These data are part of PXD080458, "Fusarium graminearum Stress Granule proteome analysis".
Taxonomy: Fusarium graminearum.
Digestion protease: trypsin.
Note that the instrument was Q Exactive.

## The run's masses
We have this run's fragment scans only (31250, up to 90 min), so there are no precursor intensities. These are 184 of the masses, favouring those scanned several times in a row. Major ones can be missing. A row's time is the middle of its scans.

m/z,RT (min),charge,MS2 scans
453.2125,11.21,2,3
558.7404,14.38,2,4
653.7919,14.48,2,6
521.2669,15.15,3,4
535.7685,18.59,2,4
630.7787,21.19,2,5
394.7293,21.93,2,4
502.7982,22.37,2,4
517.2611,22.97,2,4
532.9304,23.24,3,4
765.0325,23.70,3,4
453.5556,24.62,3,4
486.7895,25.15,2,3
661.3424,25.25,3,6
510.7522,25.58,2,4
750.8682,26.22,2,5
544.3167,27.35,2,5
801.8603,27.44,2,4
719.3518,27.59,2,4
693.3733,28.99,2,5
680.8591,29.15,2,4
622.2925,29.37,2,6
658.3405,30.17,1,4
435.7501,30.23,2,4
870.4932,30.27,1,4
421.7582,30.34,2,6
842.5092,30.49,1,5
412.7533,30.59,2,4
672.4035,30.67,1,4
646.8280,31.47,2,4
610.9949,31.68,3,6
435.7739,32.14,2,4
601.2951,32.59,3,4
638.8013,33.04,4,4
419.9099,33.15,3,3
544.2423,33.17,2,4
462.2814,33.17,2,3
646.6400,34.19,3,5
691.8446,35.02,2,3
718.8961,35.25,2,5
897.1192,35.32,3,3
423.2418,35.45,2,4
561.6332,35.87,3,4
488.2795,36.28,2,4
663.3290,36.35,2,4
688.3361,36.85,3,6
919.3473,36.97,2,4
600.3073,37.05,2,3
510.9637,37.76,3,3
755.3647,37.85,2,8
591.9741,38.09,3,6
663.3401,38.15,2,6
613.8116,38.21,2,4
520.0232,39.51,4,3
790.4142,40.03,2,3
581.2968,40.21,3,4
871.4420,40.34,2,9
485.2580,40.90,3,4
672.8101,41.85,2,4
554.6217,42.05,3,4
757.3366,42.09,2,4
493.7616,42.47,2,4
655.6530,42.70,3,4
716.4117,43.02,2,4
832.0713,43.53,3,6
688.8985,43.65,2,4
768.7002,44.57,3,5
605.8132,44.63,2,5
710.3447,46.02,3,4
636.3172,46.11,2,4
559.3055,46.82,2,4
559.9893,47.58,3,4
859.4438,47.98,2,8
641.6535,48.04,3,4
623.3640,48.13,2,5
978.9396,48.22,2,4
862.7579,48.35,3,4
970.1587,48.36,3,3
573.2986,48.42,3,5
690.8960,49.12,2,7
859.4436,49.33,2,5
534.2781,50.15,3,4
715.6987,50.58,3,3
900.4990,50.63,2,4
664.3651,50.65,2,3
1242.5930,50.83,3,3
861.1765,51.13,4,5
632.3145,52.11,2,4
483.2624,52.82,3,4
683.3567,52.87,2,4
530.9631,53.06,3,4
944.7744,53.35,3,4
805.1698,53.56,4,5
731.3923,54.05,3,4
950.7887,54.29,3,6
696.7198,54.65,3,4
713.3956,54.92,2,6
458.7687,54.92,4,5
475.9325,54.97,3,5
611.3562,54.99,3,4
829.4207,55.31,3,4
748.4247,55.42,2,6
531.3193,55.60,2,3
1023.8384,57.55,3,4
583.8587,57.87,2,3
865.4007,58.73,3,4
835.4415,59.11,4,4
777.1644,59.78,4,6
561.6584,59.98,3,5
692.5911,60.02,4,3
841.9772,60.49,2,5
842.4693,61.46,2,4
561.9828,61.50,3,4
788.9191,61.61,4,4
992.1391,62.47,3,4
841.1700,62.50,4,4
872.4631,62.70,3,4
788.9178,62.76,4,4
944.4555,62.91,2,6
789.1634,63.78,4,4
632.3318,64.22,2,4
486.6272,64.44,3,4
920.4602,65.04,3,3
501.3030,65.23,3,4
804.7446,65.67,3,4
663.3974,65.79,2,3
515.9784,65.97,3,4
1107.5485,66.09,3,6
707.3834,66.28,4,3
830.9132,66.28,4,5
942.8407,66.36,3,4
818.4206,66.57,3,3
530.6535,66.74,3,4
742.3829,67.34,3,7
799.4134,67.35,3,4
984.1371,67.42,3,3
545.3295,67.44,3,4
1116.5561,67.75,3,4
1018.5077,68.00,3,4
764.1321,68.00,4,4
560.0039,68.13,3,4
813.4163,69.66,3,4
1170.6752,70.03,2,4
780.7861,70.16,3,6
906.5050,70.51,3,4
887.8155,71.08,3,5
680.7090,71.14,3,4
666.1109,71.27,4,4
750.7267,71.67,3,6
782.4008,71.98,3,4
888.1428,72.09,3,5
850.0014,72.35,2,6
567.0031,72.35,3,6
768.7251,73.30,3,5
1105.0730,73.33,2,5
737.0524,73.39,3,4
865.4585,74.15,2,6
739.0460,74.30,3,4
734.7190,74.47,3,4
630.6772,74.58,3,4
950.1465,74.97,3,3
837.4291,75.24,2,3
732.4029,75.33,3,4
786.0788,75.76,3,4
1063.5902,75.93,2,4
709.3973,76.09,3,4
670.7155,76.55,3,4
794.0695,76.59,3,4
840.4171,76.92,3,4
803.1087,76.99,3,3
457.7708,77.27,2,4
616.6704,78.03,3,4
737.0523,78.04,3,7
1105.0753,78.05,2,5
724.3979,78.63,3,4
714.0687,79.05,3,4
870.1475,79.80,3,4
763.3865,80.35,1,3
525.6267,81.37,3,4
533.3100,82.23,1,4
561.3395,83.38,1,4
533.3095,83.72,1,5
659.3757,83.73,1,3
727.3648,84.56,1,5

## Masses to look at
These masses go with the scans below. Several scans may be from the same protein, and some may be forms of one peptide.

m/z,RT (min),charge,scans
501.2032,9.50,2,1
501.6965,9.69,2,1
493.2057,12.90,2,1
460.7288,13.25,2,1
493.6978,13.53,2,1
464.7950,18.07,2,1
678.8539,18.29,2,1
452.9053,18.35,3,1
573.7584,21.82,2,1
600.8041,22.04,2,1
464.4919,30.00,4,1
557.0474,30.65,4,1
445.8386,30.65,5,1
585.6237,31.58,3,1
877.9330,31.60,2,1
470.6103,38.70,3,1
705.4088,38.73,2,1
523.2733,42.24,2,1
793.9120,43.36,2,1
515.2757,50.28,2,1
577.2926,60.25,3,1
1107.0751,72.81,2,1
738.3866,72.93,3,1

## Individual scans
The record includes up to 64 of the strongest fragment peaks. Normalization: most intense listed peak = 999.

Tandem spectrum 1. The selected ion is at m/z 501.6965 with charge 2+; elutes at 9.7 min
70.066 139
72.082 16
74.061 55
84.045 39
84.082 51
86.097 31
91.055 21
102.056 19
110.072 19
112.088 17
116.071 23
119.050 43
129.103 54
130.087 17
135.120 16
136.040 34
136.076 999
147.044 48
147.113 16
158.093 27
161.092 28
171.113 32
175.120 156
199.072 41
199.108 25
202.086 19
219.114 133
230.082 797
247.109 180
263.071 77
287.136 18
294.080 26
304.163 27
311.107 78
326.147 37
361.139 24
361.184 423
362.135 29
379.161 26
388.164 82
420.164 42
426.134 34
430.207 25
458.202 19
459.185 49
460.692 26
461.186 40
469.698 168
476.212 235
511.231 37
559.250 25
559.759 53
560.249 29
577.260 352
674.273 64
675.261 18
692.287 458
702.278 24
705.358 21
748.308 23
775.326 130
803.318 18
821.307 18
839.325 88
Ranking:
- YM(+15.99)DTN(+0.98)GER	99%
Source protein: Negative regulator of the PHO system (FUG_LOCUS541842, A0A2H3HR99, Gibberella zeae)
Assigned peaks: 74.061 = immonium T, 84.045 = immonium E-H2O, 102.056 = immonium E, 112.088 = immonium R-NH3, 136.076 = immonium Y, 158.093 = y1-NH3, 175.120 = y1, 247.109 = b2-CH4SO, 263.071 = int M(+15.99)D, 287.136 = y2-NH3, 304.163 = y2, 311.107 = b2, 361.184 = y3, 362.135 = b3-CH4SO, 388.164 = y7-CH4SO(2+), 420.164 = y7(2+), 426.134 = b3, 458.202 = y4-H2O, 459.185 = y4-NH3, 469.698 = parent-CH4SO(2+), 476.212 = y4, 559.250 = y5-H2O, 577.260 = y5, 674.273 = y6-H2O, 675.261 = y6-NH3, 692.287 = y6, 775.326 = y7-CH4SO, 821.307 = y7-H2O, 839.325 = y7

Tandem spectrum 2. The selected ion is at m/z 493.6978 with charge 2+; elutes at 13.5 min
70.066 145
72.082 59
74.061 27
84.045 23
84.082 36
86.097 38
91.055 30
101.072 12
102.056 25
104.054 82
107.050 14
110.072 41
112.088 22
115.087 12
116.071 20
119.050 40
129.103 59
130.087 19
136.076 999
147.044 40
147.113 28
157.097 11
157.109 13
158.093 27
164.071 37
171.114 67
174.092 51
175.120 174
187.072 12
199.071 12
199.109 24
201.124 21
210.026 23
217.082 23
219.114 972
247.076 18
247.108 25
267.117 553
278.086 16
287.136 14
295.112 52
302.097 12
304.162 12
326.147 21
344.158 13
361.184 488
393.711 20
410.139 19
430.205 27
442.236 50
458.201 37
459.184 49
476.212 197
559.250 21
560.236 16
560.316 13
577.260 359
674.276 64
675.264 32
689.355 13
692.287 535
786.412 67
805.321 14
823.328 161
Against scan 1, the neutral mass is about 16.00 Da lighter. The peaks in common include scan 1's y1, y2, y3, y4, y5 and y6. Shifted by that mass: scan 1's b2 to 295.112, b3 to 410.139, y7 to 823.328.
Ranking:
- YMDTN(+0.98)GER	99%
Source protein: Negative regulator of the PHO system (FUG_LOCUS541842, A0A2H3HR99, Gibberella zeae)
Assigned peaks: 74.061 = immonium T, 84.045 = immonium E-H2O, 102.056 = immonium E, 104.054 = immonium M, 112.088 = immonium R-NH3, 136.076 = immonium Y, 157.109 = y1-H2O, 158.093 = y1-NH3, 175.120 = y1, 187.072 = int GE, 199.071 = int DT-H2O, 217.082 = int DT, 247.076 = int MD, 267.117 = a2, 287.136 = y2-NH3, 295.112 = b2, 302.097 = int N(+0.98)GE, 304.162 = y2, 344.158 = y3-NH3, 361.184 = y3, 410.139 = b3, 458.201 = y4-H2O, 459.184 = y4-NH3, 476.212 = y4, 559.250 = y5-H2O, 560.236 = y5-NH3, 577.260 = y5, 674.276 = y6-H2O, 675.264 = y6-NH3, 692.287 = y6, 805.321 = y7-H2O, 823.328 = y7

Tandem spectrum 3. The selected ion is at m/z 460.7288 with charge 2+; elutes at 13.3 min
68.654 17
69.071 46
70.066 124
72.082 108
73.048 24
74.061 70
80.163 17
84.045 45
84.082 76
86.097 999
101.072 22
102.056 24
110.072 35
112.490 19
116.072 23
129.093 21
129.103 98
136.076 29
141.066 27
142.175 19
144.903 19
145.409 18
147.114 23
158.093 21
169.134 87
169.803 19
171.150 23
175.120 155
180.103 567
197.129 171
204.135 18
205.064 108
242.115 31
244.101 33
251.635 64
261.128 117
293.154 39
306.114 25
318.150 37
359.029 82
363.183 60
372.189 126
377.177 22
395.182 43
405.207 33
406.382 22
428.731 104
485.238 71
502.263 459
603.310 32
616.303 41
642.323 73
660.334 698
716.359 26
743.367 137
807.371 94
Ranking:
- IM(+15.99)GTPTER	99%
Source protein: Negative regulator of the PHO system (FUG_LOCUS541842, A0A2H3HR99, Gibberella zeae)
Assigned peaks: 70.066 = immonium P, 74.061 = immonium T, 84.045 = immonium E-H2O, 86.097 = immonium L/I, 102.056 = immonium E, 158.093 = y1-NH3, 175.120 = y1, 197.129 = b2-CH4SO, 205.064 = int M(+15.99)G, 251.635 = y4(2+), 261.128 = b2, 293.154 = y5-H2O(2+), 306.114 = int M(+15.99)GT, 318.150 = b3, 395.182 = y7-H2O(2+), 405.207 = y3, 428.731 = parent-CH4SO(2+), 485.238 = y4-NH3, 502.263 = y4, 603.310 = y5, 642.323 = y6-H2O, 660.334 = y6, 743.367 = y7-CH4SO, 807.371 = y7

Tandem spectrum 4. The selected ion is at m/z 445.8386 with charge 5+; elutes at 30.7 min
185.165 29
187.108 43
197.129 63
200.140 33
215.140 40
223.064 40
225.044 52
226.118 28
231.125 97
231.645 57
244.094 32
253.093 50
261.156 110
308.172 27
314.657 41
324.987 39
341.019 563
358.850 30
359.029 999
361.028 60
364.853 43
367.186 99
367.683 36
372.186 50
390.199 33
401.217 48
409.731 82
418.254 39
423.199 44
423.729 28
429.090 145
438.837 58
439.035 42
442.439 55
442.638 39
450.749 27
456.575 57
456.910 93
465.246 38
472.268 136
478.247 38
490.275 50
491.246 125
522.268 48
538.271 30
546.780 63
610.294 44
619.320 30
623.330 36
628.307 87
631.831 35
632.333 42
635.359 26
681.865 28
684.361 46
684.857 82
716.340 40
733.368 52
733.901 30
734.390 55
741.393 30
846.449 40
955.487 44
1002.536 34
Ranking:
- ELKHENIVGLHDVIHTENK	90%
Source protein: Negative regulator of the PHO system (FUG_LOCUS541842, A0A2H3HR99, Gibberella zeae)
Assigned peaks: 215.140 = a2, 261.156 = y2, 308.172 = int GLH, 314.657 = y5(2+), 364.853 = y9(3+), 367.186 = b6-H2O(2+), 367.683 = b6-NH3(2+), 372.186 = y3-H2O, 390.199 = y3, 423.199 = int GLHD, 423.729 = b7-H2O(2+), 442.439 = parent-NH3(5+), 442.638 = parent-NH3(5+) isotope, 465.246 = int LHDV, 478.247 = y8(2+), 490.275 = b4-H2O, 491.246 = y4, 538.271 = y9-NH3(2+), 546.780 = y9(2+), 610.294 = y5-H2O, 619.320 = b5-H2O, 628.307 = y5, 631.831 = y11(2+), 632.333 = y11(2+) isotope, 684.361 = b12-H2O(2+), 684.857 = b12-NH3(2+), 733.368 = b6-H2O, 733.901 = b13-H2O(2+), 734.390 = b13-NH3(2+), 741.393 = y6, 846.449 = b7-H2O, 955.487 = y8, 1002.536 = b9-H2O

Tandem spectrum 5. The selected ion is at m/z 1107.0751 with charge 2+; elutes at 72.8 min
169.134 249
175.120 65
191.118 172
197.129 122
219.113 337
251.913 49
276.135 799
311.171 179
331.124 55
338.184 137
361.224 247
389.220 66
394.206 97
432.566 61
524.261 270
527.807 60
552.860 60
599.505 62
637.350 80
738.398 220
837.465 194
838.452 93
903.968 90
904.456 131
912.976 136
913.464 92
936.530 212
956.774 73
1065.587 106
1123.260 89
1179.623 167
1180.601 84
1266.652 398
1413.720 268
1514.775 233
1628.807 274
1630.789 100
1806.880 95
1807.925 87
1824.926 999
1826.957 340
Ranking:
- AFGIPVNTFSNEVVTLWYR	99%
Source protein: Negative regulator of the PHO system (FUG_LOCUS541842, A0A2H3HR99, Gibberella zeae)
Assigned peaks: 169.134 = int PV-CO, 175.120 = y1, 191.118 = a2, 197.129 = int PV, 219.113 = b2, 276.135 = b3, 311.171 = int PVN, 331.124 = int SNE, 338.184 = y2, 361.224 = a4, 389.220 = b4, 524.261 = y3, 637.350 = y4, 738.398 = y5, 837.465 = y6, 903.968 = y15-H2O(2+), 904.456 = y15-NH3(2+), 912.976 = y15(2+), 936.530 = y7, 1065.587 = y8, 1179.623 = y9, 1266.652 = y10, 1413.720 = y11, 1514.775 = y12, 1628.807 = y13, 1807.925 = y15-NH3, 1824.926 = y15

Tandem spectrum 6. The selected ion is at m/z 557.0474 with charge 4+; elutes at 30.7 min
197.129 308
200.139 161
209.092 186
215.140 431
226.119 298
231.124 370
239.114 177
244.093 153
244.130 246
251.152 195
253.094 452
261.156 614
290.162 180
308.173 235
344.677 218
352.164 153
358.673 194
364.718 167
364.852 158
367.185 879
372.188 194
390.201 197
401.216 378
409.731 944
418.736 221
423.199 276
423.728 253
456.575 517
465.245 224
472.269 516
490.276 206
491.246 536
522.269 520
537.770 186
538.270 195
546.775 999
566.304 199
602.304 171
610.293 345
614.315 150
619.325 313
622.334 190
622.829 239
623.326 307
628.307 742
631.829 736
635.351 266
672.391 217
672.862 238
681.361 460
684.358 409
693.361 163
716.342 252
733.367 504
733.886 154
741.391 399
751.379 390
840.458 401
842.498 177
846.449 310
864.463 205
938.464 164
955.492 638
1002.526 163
The same neutral mass as scan 4, in a different charge state and at about the same time. Recurring here: scan 4's y3, y4, y5, y6, y8, y9(2+), y9(3+) and y11(2+).
Ranking:
- ELKHENIVGLHDVIHTENK	99%
Source protein: Negative regulator of the PHO system (FUG_LOCUS541842, A0A2H3HR99, Gibberella zeae)
Assigned peaks: 215.140 = a2, 239.114 = int HT, 244.093 = int EN, 244.130 = y2-NH3, 251.152 = int LH, 253.094 = int HD, 261.156 = y2, 308.173 = int GLH, 352.164 = int HDV, 364.852 = y9(3+), 367.185 = b6-H2O(2+), 372.188 = y3-H2O, 390.201 = y3, 423.199 = int GLHD, 423.728 = b7-H2O(2+), 465.245 = int LHDV, 490.276 = b4-H2O, 491.246 = y4, 537.770 = y9-H2O(2+), 538.270 = y9-NH3(2+), 546.775 = y9(2+), 610.293 = y5-H2O, 619.325 = b5-H2O, 622.829 = y11-H2O(2+), 623.326 = y11-NH3(2+), 628.307 = y5, 631.829 = y11(2+), 672.862 = y12-NH3(2+), 681.361 = y12(2+), 684.358 = b12-H2O(2+), 693.361 = b12(2+), 733.367 = b6-H2O, 733.886 = b13-H2O(2+), 741.391 = y6, 751.379 = b6, 840.458 = y7, 846.449 = b7-H2O, 864.463 = b7, 938.464 = y8-NH3, 955.492 = y8, 1002.526 = b9-H2O

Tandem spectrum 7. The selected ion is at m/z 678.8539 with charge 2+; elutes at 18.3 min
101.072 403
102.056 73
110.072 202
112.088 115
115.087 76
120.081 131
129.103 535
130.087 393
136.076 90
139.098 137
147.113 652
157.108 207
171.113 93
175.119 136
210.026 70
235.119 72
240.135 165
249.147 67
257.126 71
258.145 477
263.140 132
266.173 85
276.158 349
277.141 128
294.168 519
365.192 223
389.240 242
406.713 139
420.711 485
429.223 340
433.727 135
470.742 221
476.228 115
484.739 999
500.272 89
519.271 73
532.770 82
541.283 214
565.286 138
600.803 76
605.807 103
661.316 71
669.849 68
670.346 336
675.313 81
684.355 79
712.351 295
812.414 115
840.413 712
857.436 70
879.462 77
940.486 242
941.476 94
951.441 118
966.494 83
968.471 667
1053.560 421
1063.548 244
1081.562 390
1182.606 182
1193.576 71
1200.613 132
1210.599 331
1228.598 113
Ranking:
- RHPSSFQQLEK	99%
Source protein: Negative regulator of the PHO system (FUG_LOCUS541842, A0A2H3HR99, Gibberella zeae)
Assigned peaks: 101.072 = immonium Q, 102.056 = immonium E, 110.072 = immonium H, 112.088 = immonium R-NH3, 120.081 = immonium F, 129.103 = y1-H2O, 130.087 = y1-NH3, 147.113 = y1, 235.119 = int HP, 257.126 = int QQ, 258.145 = y2-H2O, 266.173 = a2, 276.158 = y2, 277.141 = b2-NH3, 294.168 = b2, 389.240 = y3, 420.711 = b7(2+), 476.228 = b8-NH3(2+), 484.739 = b8(2+), 500.272 = y4-NH3, 532.770 = b9-NH3(2+), 541.283 = b9(2+), 565.286 = b5, 600.803 = y10(2+), 605.807 = b10(2+), 669.849 = parent-H2O(2+), 670.346 = parent-NH3(2+), 675.313 = int PSSFQQ, 684.355 = a6, 712.351 = b6, 812.414 = a7, 840.413 = b7, 879.462 = y7, 951.441 = b8-NH3, 966.494 = y8, 968.471 = b8, 1053.560 = a9, 1063.548 = y9, 1081.562 = b9, 1182.606 = y10-H2O, 1193.576 = b10-NH3, 1200.613 = y10, 1210.599 = b10

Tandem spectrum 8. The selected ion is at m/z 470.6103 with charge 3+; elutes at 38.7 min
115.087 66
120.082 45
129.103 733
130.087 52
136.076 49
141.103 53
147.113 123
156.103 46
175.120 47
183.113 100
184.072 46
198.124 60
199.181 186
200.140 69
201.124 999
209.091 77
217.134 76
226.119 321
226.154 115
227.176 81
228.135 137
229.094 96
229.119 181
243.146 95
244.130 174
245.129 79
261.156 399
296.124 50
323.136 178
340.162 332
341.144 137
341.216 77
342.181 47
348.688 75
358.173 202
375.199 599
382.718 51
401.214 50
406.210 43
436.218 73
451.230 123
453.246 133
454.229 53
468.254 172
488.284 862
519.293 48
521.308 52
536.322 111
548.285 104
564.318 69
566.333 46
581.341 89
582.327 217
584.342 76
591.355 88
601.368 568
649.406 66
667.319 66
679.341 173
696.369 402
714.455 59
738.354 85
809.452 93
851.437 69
Ranking:
- DLKPQNLLINNK	99%
Source protein: Negative regulator of the PHO system (FUG_LOCUS541842, A0A2H3HR99, Gibberella zeae)
Assigned peaks: 129.103 = y1-H2O, 130.087 = y1-NH3, 147.113 = y1, 198.124 = int PQ-CO, 199.181 = int LL-CO, 200.140 = int NL-CO, 201.124 = a2, 226.119 = int PQ, 226.154 = int KP, 227.176 = int LL, 228.135 = int NL, 229.094 = int NN, 229.119 = b2, 243.146 = y2-H2O, 244.130 = y2-NH3, 261.156 = y2, 340.162 = int PQN, 342.181 = int INN, 348.688 = b6(2+), 358.173 = y3-NH3, 375.199 = y3, 453.246 = int PQNL, 468.254 = int KPQN, 488.284 = y4, 564.318 = b5-H2O, 566.333 = b10-H2O(2+), 582.327 = b5, 584.342 = y5-NH3, 591.355 = y10(2+), 601.368 = y5, 679.341 = b6-NH3, 696.369 = b6, 714.455 = y6, 809.452 = b7

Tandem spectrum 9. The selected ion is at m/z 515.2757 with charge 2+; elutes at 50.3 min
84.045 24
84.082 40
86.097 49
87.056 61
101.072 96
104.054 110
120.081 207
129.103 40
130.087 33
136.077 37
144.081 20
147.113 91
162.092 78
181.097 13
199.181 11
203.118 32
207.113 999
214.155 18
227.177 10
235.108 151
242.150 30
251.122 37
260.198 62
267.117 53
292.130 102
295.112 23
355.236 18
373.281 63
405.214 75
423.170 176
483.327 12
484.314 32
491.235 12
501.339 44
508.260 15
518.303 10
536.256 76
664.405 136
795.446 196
Ranking:
- SFMYQLLK	99%
Source protein: Negative regulator of the PHO system (FUG_LOCUS541842, A0A2H3HR99, Gibberella zeae)
Assigned peaks: 84.045 = immonium Q-NH3, 84.082 = immonium K-NH3, 86.097 = immonium L/I, 101.072 = immonium Q, 104.054 = immonium M, 120.081 = immonium F, 129.103 = y1-H2O, 130.087 = y1-NH3, 136.077 = immonium Y, 147.113 = y1, 199.181 = int LL-CO, 207.113 = a2, 214.155 = int QL-CO, 227.177 = int LL, 235.108 = b2, 242.150 = int QL, 260.198 = y2, 267.117 = int MY-CO, 292.130 = int YQ, 295.112 = int MY, 355.236 = int QLL, 373.281 = y3, 405.214 = int YQL, 423.170 = int MYQ, 483.327 = y4-H2O, 484.314 = y4-NH3, 501.339 = y4, 536.256 = int MYQL, 664.405 = y5, 795.446 = y6

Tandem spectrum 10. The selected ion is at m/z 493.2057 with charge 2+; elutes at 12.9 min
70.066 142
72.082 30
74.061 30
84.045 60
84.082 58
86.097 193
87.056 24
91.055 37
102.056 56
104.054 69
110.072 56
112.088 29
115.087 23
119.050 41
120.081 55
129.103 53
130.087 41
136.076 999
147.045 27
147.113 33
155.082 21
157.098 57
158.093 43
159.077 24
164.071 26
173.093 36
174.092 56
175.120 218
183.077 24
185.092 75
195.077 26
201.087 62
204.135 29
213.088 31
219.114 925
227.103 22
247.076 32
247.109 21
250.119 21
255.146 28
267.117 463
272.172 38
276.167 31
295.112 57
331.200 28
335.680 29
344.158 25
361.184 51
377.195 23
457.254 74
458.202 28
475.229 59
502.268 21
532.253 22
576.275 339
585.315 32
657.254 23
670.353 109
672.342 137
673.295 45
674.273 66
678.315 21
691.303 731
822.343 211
Relative to scan 2, the neutral mass is about 0.98 Da lighter. Recurring here: scan 2's b2, y1 and y3. Shifted by that mass: that scan's y4 to 475.229, y5 to 576.275, y6 to 691.303, y7 to 822.343.
Ranking:
- YMDTNGER	99%
Source protein: Negative regulator of the PHO system (FUG_LOCUS541842, A0A2H3HR99, Gibberella zeae)
Assigned peaks: 74.061 = immonium T, 84.045 = immonium E-H2O, 87.056 = immonium N, 102.056 = immonium E, 104.054 = immonium M, 112.088 = immonium R-NH3, 136.076 = immonium Y, 158.093 = y1-NH3, 175.120 = y1, 247.076 = int MD, 267.117 = a2, 295.112 = b2, 344.158 = y3-NH3, 361.184 = y3, 458.202 = y4-NH3, 475.229 = y4, 576.275 = y5, 673.295 = y6-H2O, 674.273 = y6-NH3, 691.303 = y6, 822.343 = y7

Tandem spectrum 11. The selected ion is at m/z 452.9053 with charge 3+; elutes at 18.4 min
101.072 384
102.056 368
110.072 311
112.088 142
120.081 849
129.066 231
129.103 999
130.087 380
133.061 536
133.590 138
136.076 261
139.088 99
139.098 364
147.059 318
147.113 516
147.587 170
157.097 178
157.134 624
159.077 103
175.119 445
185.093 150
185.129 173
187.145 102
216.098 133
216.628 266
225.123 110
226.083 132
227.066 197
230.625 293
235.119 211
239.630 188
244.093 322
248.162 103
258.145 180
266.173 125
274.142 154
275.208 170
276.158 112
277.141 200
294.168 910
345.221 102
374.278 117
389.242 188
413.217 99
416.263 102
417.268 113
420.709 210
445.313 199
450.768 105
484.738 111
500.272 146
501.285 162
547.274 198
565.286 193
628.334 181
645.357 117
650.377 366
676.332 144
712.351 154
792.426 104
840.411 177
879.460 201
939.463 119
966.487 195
The same neutral mass as scan 7, at another charge and at about the same time. Shared peaks include scan 7's b7, b7(2+), b8(2+), y1, y2, y3, y7 and y8.
Ranking:
- RHPSSFQQLEK	99%
Source protein: Negative regulator of the PHO system (FUG_LOCUS541842, A0A2H3HR99, Gibberella zeae)
Assigned peaks: 101.072 = immonium Q, 102.056 = immonium E, 110.072 = immonium H, 112.088 = immonium R-NH3, 120.081 = immonium F, 129.103 = y1-H2O, 130.087 = y1-NH3, 147.113 = y1, 147.587 = b2(2+), 157.097 = int PS-CO, 185.093 = int PS, 230.625 = b4-H2O(2+), 235.119 = int HP, 239.630 = b4(2+), 258.145 = y2-H2O, 266.173 = a2, 274.142 = b5-H2O(2+), 276.158 = y2, 277.141 = b2-NH3, 294.168 = b2, 389.242 = y3, 420.709 = b7(2+), 484.738 = b8(2+), 500.272 = y4-NH3, 547.274 = b5-H2O, 565.286 = b5, 628.334 = y5-NH3, 645.357 = y5, 712.351 = b6, 792.426 = y6, 840.411 = b7, 879.460 = y7, 966.487 = y8

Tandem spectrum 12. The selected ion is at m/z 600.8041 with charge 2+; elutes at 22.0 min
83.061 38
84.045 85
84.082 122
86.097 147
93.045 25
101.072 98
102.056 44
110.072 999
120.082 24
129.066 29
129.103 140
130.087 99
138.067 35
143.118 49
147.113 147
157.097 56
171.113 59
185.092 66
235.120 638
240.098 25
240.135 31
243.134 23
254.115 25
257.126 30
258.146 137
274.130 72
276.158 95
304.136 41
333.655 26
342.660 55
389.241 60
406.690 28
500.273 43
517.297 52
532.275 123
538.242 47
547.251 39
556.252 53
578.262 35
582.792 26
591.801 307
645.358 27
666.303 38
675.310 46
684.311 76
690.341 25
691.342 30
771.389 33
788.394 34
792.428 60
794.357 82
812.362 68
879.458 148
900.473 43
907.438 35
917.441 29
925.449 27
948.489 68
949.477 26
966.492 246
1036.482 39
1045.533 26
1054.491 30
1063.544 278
Against scan 7, this peptide measures about 156.10 Da lighter. The peaks in common include that scan's y1, y2, y3, y7, y8 and y9. Moved by the same mass, divided by the ion's charge: that scan's b6 to 556.252 (b5 here), b7 to 684.311 (b6 here), b7(2+) to 342.660 (b6(2+) here), b8 to 812.362 (b7 here), b8(2+) to 406.690 (b7(2+) here).
Ranking:
- HPSSFQQLEK	99%
Source protein: Negative regulator of the PHO system (FUG_LOCUS541842, A0A2H3HR99, Gibberella zeae)
Assigned peaks: 84.045 = immonium E-H2O, 84.082 = immonium K-NH3, 86.097 = immonium L/I, 101.072 = immonium Q, 102.056 = immonium E, 110.072 = immonium H, 120.082 = immonium F, 129.103 = y1-H2O, 130.087 = y1-NH3, 147.113 = y1, 157.097 = int PS-CO, 185.092 = int PS, 235.120 = b2, 243.134 = int LE, 257.126 = int QQ, 258.146 = y2-H2O, 276.158 = y2, 333.655 = b6-H2O(2+), 342.660 = b6(2+), 389.241 = y3, 406.690 = b7(2+), 500.273 = y4-NH3, 517.297 = y4, 532.275 = y9(2+), 538.242 = b5-H2O, 547.251 = int PSSFQ, 556.252 = b5, 591.801 = parent-H2O(2+), 645.358 = y5, 666.303 = b6-H2O, 675.310 = int PSSFQQ, 684.311 = b6, 792.428 = y6, 794.357 = b7-H2O, 812.362 = b7, 879.458 = y7, 907.438 = b8-H2O, 925.449 = b8, 948.489 = y8-H2O, 966.492 = y8, 1036.482 = b9-H2O, 1045.533 = y9-H2O, 1054.491 = b9, 1063.544 = y9

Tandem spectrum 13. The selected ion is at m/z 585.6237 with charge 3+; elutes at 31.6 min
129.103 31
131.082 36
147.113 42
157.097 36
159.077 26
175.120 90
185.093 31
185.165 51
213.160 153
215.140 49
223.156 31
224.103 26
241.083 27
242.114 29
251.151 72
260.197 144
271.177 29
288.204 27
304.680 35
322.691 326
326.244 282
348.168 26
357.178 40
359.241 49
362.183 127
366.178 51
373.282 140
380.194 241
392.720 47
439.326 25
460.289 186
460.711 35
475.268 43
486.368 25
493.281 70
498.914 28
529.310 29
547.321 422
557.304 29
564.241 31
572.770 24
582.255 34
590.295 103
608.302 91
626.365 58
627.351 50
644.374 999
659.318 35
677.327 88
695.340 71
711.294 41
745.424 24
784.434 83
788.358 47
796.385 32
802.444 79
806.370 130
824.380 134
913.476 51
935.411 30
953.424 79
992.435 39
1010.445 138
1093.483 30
Ranking:
- EIHLDSEEGTPSTAIR	99%
Source protein: Negative regulator of the PHO system (FUG_LOCUS541842, A0A2H3HR99, Gibberella zeae)
Assigned peaks: 131.082 = int GT-CO, 157.097 = int PS-CO, 159.077 = int GT, 175.120 = y1, 185.093 = int PS, 215.140 = a2, 223.156 = int IH-CO, 251.151 = int IH, 271.177 = y2-NH3, 288.204 = y2, 322.691 = y6(2+), 348.168 = b6(2+), 357.178 = int PSTA, 359.241 = y3, 362.183 = b3-H2O, 366.178 = int HLD, 380.194 = b3, 392.720 = y8-H2O(2+), 460.289 = y4, 475.268 = b4-H2O, 493.281 = b4, 529.310 = y5-H2O, 547.321 = y5, 590.295 = b5-H2O, 608.302 = b5, 626.365 = y6-H2O, 627.351 = y6-NH3, 644.374 = y6, 677.327 = b6-H2O, 695.340 = b6, 745.424 = y7, 784.434 = y8-H2O, 796.385 = a7, 802.444 = y8, 806.370 = b7-H2O, 824.380 = b7, 913.476 = y9-H2O, 935.411 = b8-H2O, 953.424 = b8, 992.435 = b9-H2O, 1010.445 = b9, 1093.483 = b10-H2O

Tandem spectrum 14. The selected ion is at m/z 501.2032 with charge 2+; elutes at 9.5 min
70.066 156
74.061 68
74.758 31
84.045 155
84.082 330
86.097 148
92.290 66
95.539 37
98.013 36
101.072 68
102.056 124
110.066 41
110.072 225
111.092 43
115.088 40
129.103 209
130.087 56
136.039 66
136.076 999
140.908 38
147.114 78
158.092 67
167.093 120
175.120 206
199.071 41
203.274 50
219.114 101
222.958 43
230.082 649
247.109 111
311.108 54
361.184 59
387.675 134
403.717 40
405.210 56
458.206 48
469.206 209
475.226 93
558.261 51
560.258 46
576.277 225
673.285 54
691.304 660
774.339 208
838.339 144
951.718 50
Against scan 1, this peptide measures about 0.99 Da lighter. Recurring here: scan 1's b2, y1 and y3. Moved by the same mass: that scan's y4 to 475.226, y5 to 576.277, y6 to 691.304, y7 to 838.339.
Ranking:
- YM(+15.99)DTNGER	99%
Source protein: Negative regulator of the PHO system (FUG_LOCUS541842, A0A2H3HR99, Gibberella zeae)
Assigned peaks: 74.061 = immonium T, 84.045 = immonium E-H2O, 102.056 = immonium E, 136.076 = immonium Y, 158.092 = y1-NH3, 175.120 = y1, 247.109 = b2-CH4SO, 311.108 = b2, 361.184 = y3, 458.206 = y4-NH3, 469.206 = parent-CH4SO(2+), 475.226 = y4, 558.261 = y5-H2O, 576.277 = y5, 691.304 = y6, 774.339 = y7-CH4SO, 838.339 = y7

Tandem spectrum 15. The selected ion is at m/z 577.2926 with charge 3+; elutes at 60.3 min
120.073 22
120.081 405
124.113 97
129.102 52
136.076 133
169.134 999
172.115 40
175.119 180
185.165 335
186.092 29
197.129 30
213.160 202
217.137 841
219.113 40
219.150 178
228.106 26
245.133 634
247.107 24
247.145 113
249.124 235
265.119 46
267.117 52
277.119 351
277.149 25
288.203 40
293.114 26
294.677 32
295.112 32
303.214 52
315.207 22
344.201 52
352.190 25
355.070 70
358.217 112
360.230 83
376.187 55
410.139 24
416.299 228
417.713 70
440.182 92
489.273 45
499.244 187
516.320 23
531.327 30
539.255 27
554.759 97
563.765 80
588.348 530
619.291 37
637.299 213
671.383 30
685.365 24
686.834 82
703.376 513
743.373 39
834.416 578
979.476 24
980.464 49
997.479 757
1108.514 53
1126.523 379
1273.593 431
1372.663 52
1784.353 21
Ranking:
- LMLVFEYMDGDLKR	99%
Source protein: Negative regulator of the PHO system (FUG_LOCUS541842, A0A2H3HR99, Gibberella zeae)
Assigned peaks: 120.081 = immonium F, 136.076 = immonium Y, 175.119 = y1, 185.165 = int LV-CO, 213.160 = int LV, 217.137 = a2, 219.150 = int VF-CO, 245.133 = b2, 247.145 = int VF, 249.124 = int FE-CO, 265.119 = int EY-CO, 267.117 = int YM-CO, 277.119 = int FE, 293.114 = int EY, 294.677 = y5(2+), 295.112 = int YM, 303.214 = y2, 344.201 = int MLV, 352.190 = y6(2+), 358.217 = b3, 360.230 = int LVF, 376.187 = int VFE, 410.139 = int YMD, 416.299 = y3, 417.713 = y7(2+), 440.182 = int FEY, 489.273 = int LVFE, 499.244 = y8(2+), 531.327 = y4, 539.255 = int VFEY, 554.759 = y9-H2O(2+), 563.765 = y9(2+), 588.348 = y5, 637.299 = y10(2+), 685.365 = y6-H2O, 686.834 = y11(2+), 703.376 = y6, 743.373 = y12(2+), 834.416 = y7, 979.476 = y8-H2O, 997.479 = y8, 1108.514 = y9-H2O, 1126.523 = y9, 1273.593 = y10, 1372.663 = y11

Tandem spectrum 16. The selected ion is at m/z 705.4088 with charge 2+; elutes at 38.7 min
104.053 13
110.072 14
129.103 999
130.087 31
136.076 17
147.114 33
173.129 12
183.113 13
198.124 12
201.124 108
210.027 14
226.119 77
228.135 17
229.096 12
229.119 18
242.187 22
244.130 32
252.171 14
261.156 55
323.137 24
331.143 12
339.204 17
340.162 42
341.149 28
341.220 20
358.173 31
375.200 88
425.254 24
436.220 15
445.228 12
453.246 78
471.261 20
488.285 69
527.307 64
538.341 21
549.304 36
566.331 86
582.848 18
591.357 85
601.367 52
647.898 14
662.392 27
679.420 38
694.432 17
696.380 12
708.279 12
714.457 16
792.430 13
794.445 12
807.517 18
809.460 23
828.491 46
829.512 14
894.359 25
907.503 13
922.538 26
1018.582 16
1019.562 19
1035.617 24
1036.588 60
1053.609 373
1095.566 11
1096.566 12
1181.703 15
The same neutral mass as scan 8, in a different charge state and at about the same time. The peaks in common include scan 8's b7, y1, y2, y3, y4, y5, y6 and y10(2+).
Ranking:
- DLKPQNLLINNK	99%
Source protein: Negative regulator of the PHO system (FUG_LOCUS541842, A0A2H3HR99, Gibberella zeae)
Assigned peaks: 129.103 = y1-H2O, 130.087 = y1-NH3, 147.114 = y1, 198.124 = int PQ-CO, 201.124 = a2, 226.119 = int PQ, 228.135 = int NL, 229.096 = int NN, 229.119 = b2, 242.187 = int LK, 244.130 = y2-NH3, 261.156 = y2, 339.204 = b3-H2O, 340.162 = int PQN, 341.220 = int NLL, 358.173 = y3-NH3, 375.200 = y3, 453.246 = int PQNL, 471.261 = y4-NH3, 488.285 = y4, 527.307 = y9(2+), 566.331 = b10-H2O(2+), 582.848 = y10-NH3(2+), 591.357 = y10(2+), 601.367 = y5, 647.898 = y11(2+), 679.420 = int PQNLLI, 714.457 = y6, 792.430 = b7-NH3, 809.460 = b7, 828.491 = y7, 922.538 = b8, 1035.617 = b9, 1036.588 = y9-NH3, 1053.609 = y9, 1181.703 = y10

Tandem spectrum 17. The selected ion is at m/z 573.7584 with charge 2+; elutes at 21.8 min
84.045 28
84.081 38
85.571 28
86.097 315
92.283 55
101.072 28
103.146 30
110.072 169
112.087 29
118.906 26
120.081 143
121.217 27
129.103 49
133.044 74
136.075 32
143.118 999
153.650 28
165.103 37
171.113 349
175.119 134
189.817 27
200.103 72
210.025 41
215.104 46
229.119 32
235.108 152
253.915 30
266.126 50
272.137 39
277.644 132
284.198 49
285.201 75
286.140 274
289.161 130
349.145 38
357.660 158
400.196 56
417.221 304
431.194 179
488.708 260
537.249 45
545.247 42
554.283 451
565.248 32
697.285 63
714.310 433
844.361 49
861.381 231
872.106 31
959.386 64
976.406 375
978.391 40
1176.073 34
Ranking:
- GIDFC(+57.02)HQNR	99%
Source protein: Negative regulator of the PHO system (FUG_LOCUS541842, A0A2H3HR99, Gibberella zeae)
Assigned peaks: 84.045 = immonium Q-NH3, 86.097 = immonium L/I, 101.072 = immonium Q, 110.072 = immonium H, 112.087 = immonium R-NH3, 120.081 = immonium F, 133.044 = immonium C(cam), 143.118 = a2, 171.113 = b2, 175.119 = y1, 229.119 = int ID, 266.126 = int HQ, 272.137 = y2-NH3, 277.644 = y4(2+), 286.140 = b3, 289.161 = y2, 349.145 = y5-NH3(2+), 357.660 = y5(2+), 400.196 = y3-NH3, 417.221 = y3, 431.194 = y6(2+), 488.708 = y7(2+), 537.249 = y4-NH3, 545.247 = y8(2+), 554.283 = y4, 565.248 = parent-NH3(2+), 697.285 = y5-NH3, 714.310 = y5, 844.361 = y6-NH3, 861.381 = y6, 959.386 = y7-NH3, 976.406 = y7

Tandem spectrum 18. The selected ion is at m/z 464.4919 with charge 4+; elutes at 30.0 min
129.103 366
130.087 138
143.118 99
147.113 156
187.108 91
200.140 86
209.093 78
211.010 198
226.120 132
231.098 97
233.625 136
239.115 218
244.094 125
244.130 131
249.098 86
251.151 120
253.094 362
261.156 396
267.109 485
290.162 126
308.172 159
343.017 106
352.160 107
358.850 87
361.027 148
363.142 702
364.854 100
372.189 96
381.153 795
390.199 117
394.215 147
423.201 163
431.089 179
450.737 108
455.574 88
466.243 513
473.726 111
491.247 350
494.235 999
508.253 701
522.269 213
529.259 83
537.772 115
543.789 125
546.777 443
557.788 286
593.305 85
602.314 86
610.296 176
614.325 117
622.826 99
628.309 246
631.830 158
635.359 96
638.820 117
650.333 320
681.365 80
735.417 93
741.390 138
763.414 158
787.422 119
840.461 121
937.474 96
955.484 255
Compared with scan 4, this peptide measures about 370.22 Da lighter. Recurring here: scan 4's y3, y4, y5, y6, y8, y9(2+), y9(3+) and y11(2+).
Ranking:
- HENIVGLHDVIHTENK	99%
Source protein: Negative regulator of the PHO system (FUG_LOCUS541842, A0A2H3HR99, Gibberella zeae)
Assigned peaks: 129.103 = y1-H2O, 130.087 = y1-NH3, 147.113 = y1, 231.098 = int TE, 239.115 = a2, 244.094 = int EN, 244.130 = y2-NH3, 249.098 = b2-H2O, 251.151 = int LH, 253.094 = int HD, 261.156 = y2, 267.109 = b2, 308.172 = int GLH, 352.160 = int HDV, 363.142 = b3-H2O, 364.854 = y9(3+), 372.189 = y3-H2O, 381.153 = b3, 390.199 = y3, 423.201 = int GLHD, 450.737 = b8(2+), 455.574 = b12(3+), 466.243 = a4, 491.247 = y4, 494.235 = b4, 508.253 = b9(2+), 537.772 = y9-H2O(2+), 546.777 = y9(2+), 557.788 = b10(2+), 593.305 = b5, 610.296 = y5-H2O, 614.325 = b11(2+), 622.826 = y11-H2O(2+), 628.309 = y5, 631.830 = y11(2+), 650.333 = b6, 681.365 = y12(2+), 735.417 = a7, 741.390 = y6, 763.414 = b7, 840.461 = y7, 937.474 = y8-H2O, 955.484 = y8

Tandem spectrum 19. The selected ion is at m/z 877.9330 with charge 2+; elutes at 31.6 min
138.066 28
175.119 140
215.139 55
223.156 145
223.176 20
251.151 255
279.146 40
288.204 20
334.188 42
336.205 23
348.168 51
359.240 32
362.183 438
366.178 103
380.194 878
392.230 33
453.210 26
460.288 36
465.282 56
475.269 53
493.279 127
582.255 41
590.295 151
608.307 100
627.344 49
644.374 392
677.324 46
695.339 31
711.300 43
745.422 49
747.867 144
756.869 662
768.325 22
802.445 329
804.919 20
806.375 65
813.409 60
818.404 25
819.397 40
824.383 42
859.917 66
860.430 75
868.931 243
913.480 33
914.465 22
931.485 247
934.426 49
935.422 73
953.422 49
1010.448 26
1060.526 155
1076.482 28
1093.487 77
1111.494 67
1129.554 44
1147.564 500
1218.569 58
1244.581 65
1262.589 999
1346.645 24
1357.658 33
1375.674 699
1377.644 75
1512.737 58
The same neutral mass as scan 13, in a different charge state and at about the same time. The peaks in common include that scan's b9, y1, y2, y3, y4, y6, y7 and y8.
Ranking:
- EIHLDSEEGTPSTAIR	99%
Source protein: Negative regulator of the PHO system (FUG_LOCUS541842, A0A2H3HR99, Gibberella zeae)
Assigned peaks: 175.119 = y1, 215.139 = a2, 223.156 = int IH-CO, 251.151 = int IH, 288.204 = y2, 359.240 = y3, 362.183 = b3-H2O, 366.178 = int HLD, 380.194 = b3, 453.210 = int HLDS, 460.288 = y4, 465.282 = a4, 475.269 = b4-H2O, 493.279 = b4, 590.295 = b5-H2O, 608.307 = b5, 627.344 = y6-NH3, 644.374 = y6, 677.324 = b6-H2O, 695.339 = b6, 745.422 = y7, 747.867 = y14-H2O(2+), 756.869 = y14(2+), 802.445 = y8, 806.375 = b7-H2O, 813.409 = y15(2+), 824.383 = b7, 868.931 = parent-H2O(2+), 913.480 = y9-H2O, 914.465 = y9-NH3, 931.485 = y9, 935.422 = b8-H2O, 953.422 = b8, 1010.448 = b9, 1060.526 = y10, 1093.487 = b10-H2O, 1111.494 = b10, 1129.554 = y11-H2O, 1147.564 = y11, 1244.581 = y12-H2O, 1262.589 = y12, 1357.658 = y13-H2O, 1375.674 = y13, 1512.737 = y14

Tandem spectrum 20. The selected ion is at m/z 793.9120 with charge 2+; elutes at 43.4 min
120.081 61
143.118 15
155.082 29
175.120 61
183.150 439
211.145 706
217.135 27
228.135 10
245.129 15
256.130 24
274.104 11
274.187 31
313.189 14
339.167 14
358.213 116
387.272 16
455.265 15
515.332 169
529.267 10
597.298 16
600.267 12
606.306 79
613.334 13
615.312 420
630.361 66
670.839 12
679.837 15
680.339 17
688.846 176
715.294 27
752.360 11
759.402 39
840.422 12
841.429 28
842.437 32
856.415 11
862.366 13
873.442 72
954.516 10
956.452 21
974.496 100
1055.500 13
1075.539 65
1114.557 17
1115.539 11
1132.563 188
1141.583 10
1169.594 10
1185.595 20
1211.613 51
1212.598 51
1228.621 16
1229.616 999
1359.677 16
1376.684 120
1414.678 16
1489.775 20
Ranking:
- PLFPGTTNEDQIVR	99%
Source protein: Negative regulator of the PHO system (FUG_LOCUS541842, A0A2H3HR99, Gibberella zeae)
Assigned peaks: 120.081 = immonium F, 155.082 = int PG, 175.120 = y1, 183.150 = a2, 211.145 = b2, 217.135 = int FP-CO, 245.129 = int FP, 256.130 = int PGT, 274.187 = y2, 358.213 = b3, 387.272 = y3, 455.265 = b4, 515.332 = y4, 529.267 = y9-H2O(2+), 600.267 = int PGTTNE, 606.306 = y11-H2O(2+), 613.334 = b6, 615.312 = y11(2+), 630.361 = y5, 679.837 = y12-H2O(2+), 680.339 = y12-NH3(2+), 688.846 = y12(2+), 759.402 = y6, 856.415 = y7-NH3, 873.442 = y7, 974.496 = y8, 1075.539 = y9, 1114.557 = y10-H2O, 1115.539 = y10-NH3, 1132.563 = y10, 1211.613 = y11-H2O, 1212.598 = y11-NH3, 1229.616 = y11, 1376.684 = y12, 1489.775 = y13

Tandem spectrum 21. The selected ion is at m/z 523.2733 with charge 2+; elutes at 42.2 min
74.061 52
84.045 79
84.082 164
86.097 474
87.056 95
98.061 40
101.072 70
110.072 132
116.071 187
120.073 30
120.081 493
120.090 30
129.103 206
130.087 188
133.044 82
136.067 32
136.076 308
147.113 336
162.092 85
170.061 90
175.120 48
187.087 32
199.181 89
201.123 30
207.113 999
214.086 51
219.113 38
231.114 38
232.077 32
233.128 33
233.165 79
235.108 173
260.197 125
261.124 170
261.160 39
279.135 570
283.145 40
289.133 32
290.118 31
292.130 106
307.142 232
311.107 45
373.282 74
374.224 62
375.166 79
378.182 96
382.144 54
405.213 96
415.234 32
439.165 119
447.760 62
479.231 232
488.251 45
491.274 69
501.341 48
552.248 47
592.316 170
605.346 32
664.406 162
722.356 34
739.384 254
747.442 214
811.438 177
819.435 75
Relative to scan 9, this peptide measures about 16.00 Da heavier. Shared peaks include scan 9's b2, y1, y2, y3, y4 and y5. Shifted by that mass: that scan's y6 to 811.438.
Ranking:
- SFM(+15.99)YQLLK	99%
Source protein: Negative regulator of the PHO system (FUG_LOCUS541842, A0A2H3HR99, Gibberella zeae)
Assigned peaks: 84.045 = immonium Q-NH3, 84.082 = immonium K-NH3, 86.097 = immonium L/I, 101.072 = immonium Q, 120.081 = immonium F, 129.103 = y1-H2O, 130.087 = y1-NH3, 136.076 = immonium Y, 147.113 = y1, 207.113 = a2, 235.108 = b2, 260.197 = y2, 292.130 = int YQ, 311.107 = int M(+15.99)Y, 373.282 = y3, 382.144 = b3, 405.213 = int YQL, 439.165 = int M(+15.99)YQ, 491.274 = parent-CH4SO(2+), 501.341 = y4, 552.248 = int M(+15.99)YQL, 664.406 = y5, 722.356 = b6-CH4SO, 747.442 = y6-CH4SO, 811.438 = y6

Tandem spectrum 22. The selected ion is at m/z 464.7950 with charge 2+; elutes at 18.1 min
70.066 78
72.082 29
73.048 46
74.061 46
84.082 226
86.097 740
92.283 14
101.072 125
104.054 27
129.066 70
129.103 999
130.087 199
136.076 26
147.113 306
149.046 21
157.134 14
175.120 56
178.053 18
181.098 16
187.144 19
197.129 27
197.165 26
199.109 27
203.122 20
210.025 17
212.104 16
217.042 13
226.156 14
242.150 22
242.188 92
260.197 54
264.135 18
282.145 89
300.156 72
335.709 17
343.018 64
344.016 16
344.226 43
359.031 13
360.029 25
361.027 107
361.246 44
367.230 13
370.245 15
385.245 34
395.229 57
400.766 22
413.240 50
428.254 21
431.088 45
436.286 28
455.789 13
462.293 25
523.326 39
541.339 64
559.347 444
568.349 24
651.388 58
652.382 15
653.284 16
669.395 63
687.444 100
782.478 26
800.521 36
Ranking:
- GALKPTTIK	99%
Source protein: Negative regulator of the PHO system (FUG_LOCUS541842, A0A2H3HR99, Gibberella zeae)
Assigned peaks: 70.066 = immonium P, 74.061 = immonium T, 84.082 = immonium K-NH3, 86.097 = immonium L/I, 101.072 = a2, 129.066 = b2, 129.103 = y1-H2O, 130.087 = y1-NH3, 147.113 = y1, 181.098 = int PT-H2O, 199.109 = int PT, 226.156 = int KP, 242.150 = b3, 242.188 = y2-H2O, 260.197 = y2, 282.145 = int PTT-H2O, 300.156 = int PTT, 335.709 = y6-NH3(2+), 344.226 = y6(2+), 361.246 = y3, 370.245 = b4, 400.766 = y7(2+), 413.240 = int PTTI, 428.254 = int KPTT, 436.286 = y8(2+), 455.789 = parent-H2O(2+), 462.293 = y4, 541.339 = y5-H2O, 559.347 = y5, 568.349 = b6, 651.388 = b7-H2O, 669.395 = b7, 687.444 = y6, 782.478 = b8, 800.521 = y7

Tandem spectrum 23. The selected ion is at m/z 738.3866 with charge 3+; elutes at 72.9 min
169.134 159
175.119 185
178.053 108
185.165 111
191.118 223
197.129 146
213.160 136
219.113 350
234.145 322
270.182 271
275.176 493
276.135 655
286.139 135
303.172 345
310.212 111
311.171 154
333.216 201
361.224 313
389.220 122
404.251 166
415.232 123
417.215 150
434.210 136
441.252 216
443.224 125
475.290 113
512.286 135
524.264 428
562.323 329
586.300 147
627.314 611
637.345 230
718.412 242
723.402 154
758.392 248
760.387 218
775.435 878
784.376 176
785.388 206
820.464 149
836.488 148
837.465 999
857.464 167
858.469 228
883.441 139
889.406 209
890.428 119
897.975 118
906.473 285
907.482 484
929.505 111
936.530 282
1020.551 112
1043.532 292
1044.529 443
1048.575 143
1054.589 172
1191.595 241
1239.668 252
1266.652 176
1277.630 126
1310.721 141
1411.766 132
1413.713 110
The same neutral mass as scan 5, at another charge and at about the same time. Shared peaks include scan 5's b4, y1, y3, y4, y6, y7, y10 and y11.
Ranking:
- AFGIPVNTFSNEVVTLWYR	99%
Source protein: Negative regulator of the PHO system (FUG_LOCUS541842, A0A2H3HR99, Gibberella zeae)
Assigned peaks: 175.119 = y1, 191.118 = a2, 219.113 = b2, 276.135 = b3, 310.212 = int IPV, 311.171 = int PVN, 361.224 = a4, 389.220 = b4, 524.264 = y3, 637.345 = y4, 837.465 = y6, 936.530 = y7, 1266.652 = y10, 1277.630 = b12, 1413.713 = y11
Apparently also in the isolation window: VLGM(+15.99)PPFVADFLMGGVSAAVSK (3+, m/z 737.05): 213.160 = b2, 234.145 = y2, 270.182 = b3, 333.216 = y3, 404.251 = y4, 417.215 = b4, 475.290 = y5, 562.323 = y6, 718.412 = y8, 758.392 = b7, 775.435 = y9, 857.464 = b8, 906.473 = y10, 1043.532 = b10

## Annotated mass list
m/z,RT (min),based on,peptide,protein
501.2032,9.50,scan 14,YM(+15.99)DTNGER,Negative regulator of the PHO system (A0A2H3HR99)
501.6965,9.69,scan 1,YM(+15.99)DTN(+0.98)GER,Negative regulator of the PHO system (A0A2H3HR99)
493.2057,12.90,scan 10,YMDTNGER,Negative regulator of the PHO system (A0A2H3HR99)
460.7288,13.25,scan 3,IM(+15.99)GTPTER,Negative regulator of the PHO system (A0A2H3HR99)
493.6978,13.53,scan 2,YMDTN(+0.98)GER,Negative regulator of the PHO system (A0A2H3HR99)
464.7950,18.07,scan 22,GALKPTTIK,Negative regulator of the PHO system (A0A2H3HR99)
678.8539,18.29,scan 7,RHPSSFQQLEK,Negative regulator of the PHO system (A0A2H3HR99)
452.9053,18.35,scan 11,RHPSSFQQLEK,Negative regulator of the PHO system (A0A2H3HR99)
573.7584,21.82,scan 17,GIDFC(+57.02)HQNR,Negative regulator of the PHO system (A0A2H3HR99)
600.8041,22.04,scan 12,HPSSFQQLEK,Negative regulator of the PHO system (A0A2H3HR99)
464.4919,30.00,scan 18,HENIVGLHDVIHTENK,Negative regulator of the PHO system (A0A2H3HR99)
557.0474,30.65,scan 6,ELKHENIVGLHDVIHTENK,Negative regulator of the PHO system (A0A2H3HR99)
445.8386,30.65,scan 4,ELKHENIVGLHDVIHTENK,Negative regulator of the PHO system (A0A2H3HR99)
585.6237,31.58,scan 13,EIHLDSEEGTPSTAIR,Negative regulator of the PHO system (A0A2H3HR99)
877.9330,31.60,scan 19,EIHLDSEEGTPSTAIR,Negative regulator of the PHO system (A0A2H3HR99)
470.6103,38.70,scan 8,DLKPQNLLINNK,Negative regulator of the PHO system (A0A2H3HR99)
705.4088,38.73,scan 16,DLKPQNLLINNK,Negative regulator of the PHO system (A0A2H3HR99)
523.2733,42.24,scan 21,SFM(+15.99)YQLLK,Negative regulator of the PHO system (A0A2H3HR99)
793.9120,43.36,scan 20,PLFPGTTNEDQIVR,Negative regulator of the PHO system (A0A2H3HR99)
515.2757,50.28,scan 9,SFMYQLLK,Negative regulator of the PHO system (A0A2H3HR99)
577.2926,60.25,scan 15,LMLVFEYMDGDLKR,Negative regulator of the PHO system (A0A2H3HR99)
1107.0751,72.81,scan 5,AFGIPVNTFSNEVVTLWYR,Negative regulator of the PHO system (A0A2H3HR99)
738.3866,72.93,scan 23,AFGIPVNTFSNEVVTLWYR,Negative regulator of the PHO system (A0A2H3HR99)

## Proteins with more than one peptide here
- Scans 1, 2, 3, 4, 5, 6, 7, 8, 9, 10, 11, 12, 13, 14, 15, 16, 17, 18, 19, 20, 21, 22 and 23: 14 peptides of Negative regulator of the PHO system (FUG_LOCUS541842, A0A2H3HR99, Gibberella zeae). These scans cover residues 5-15, 40-55, 62-128, 133-144, 157-175, 207-220 and 224-231 of its 323 residues.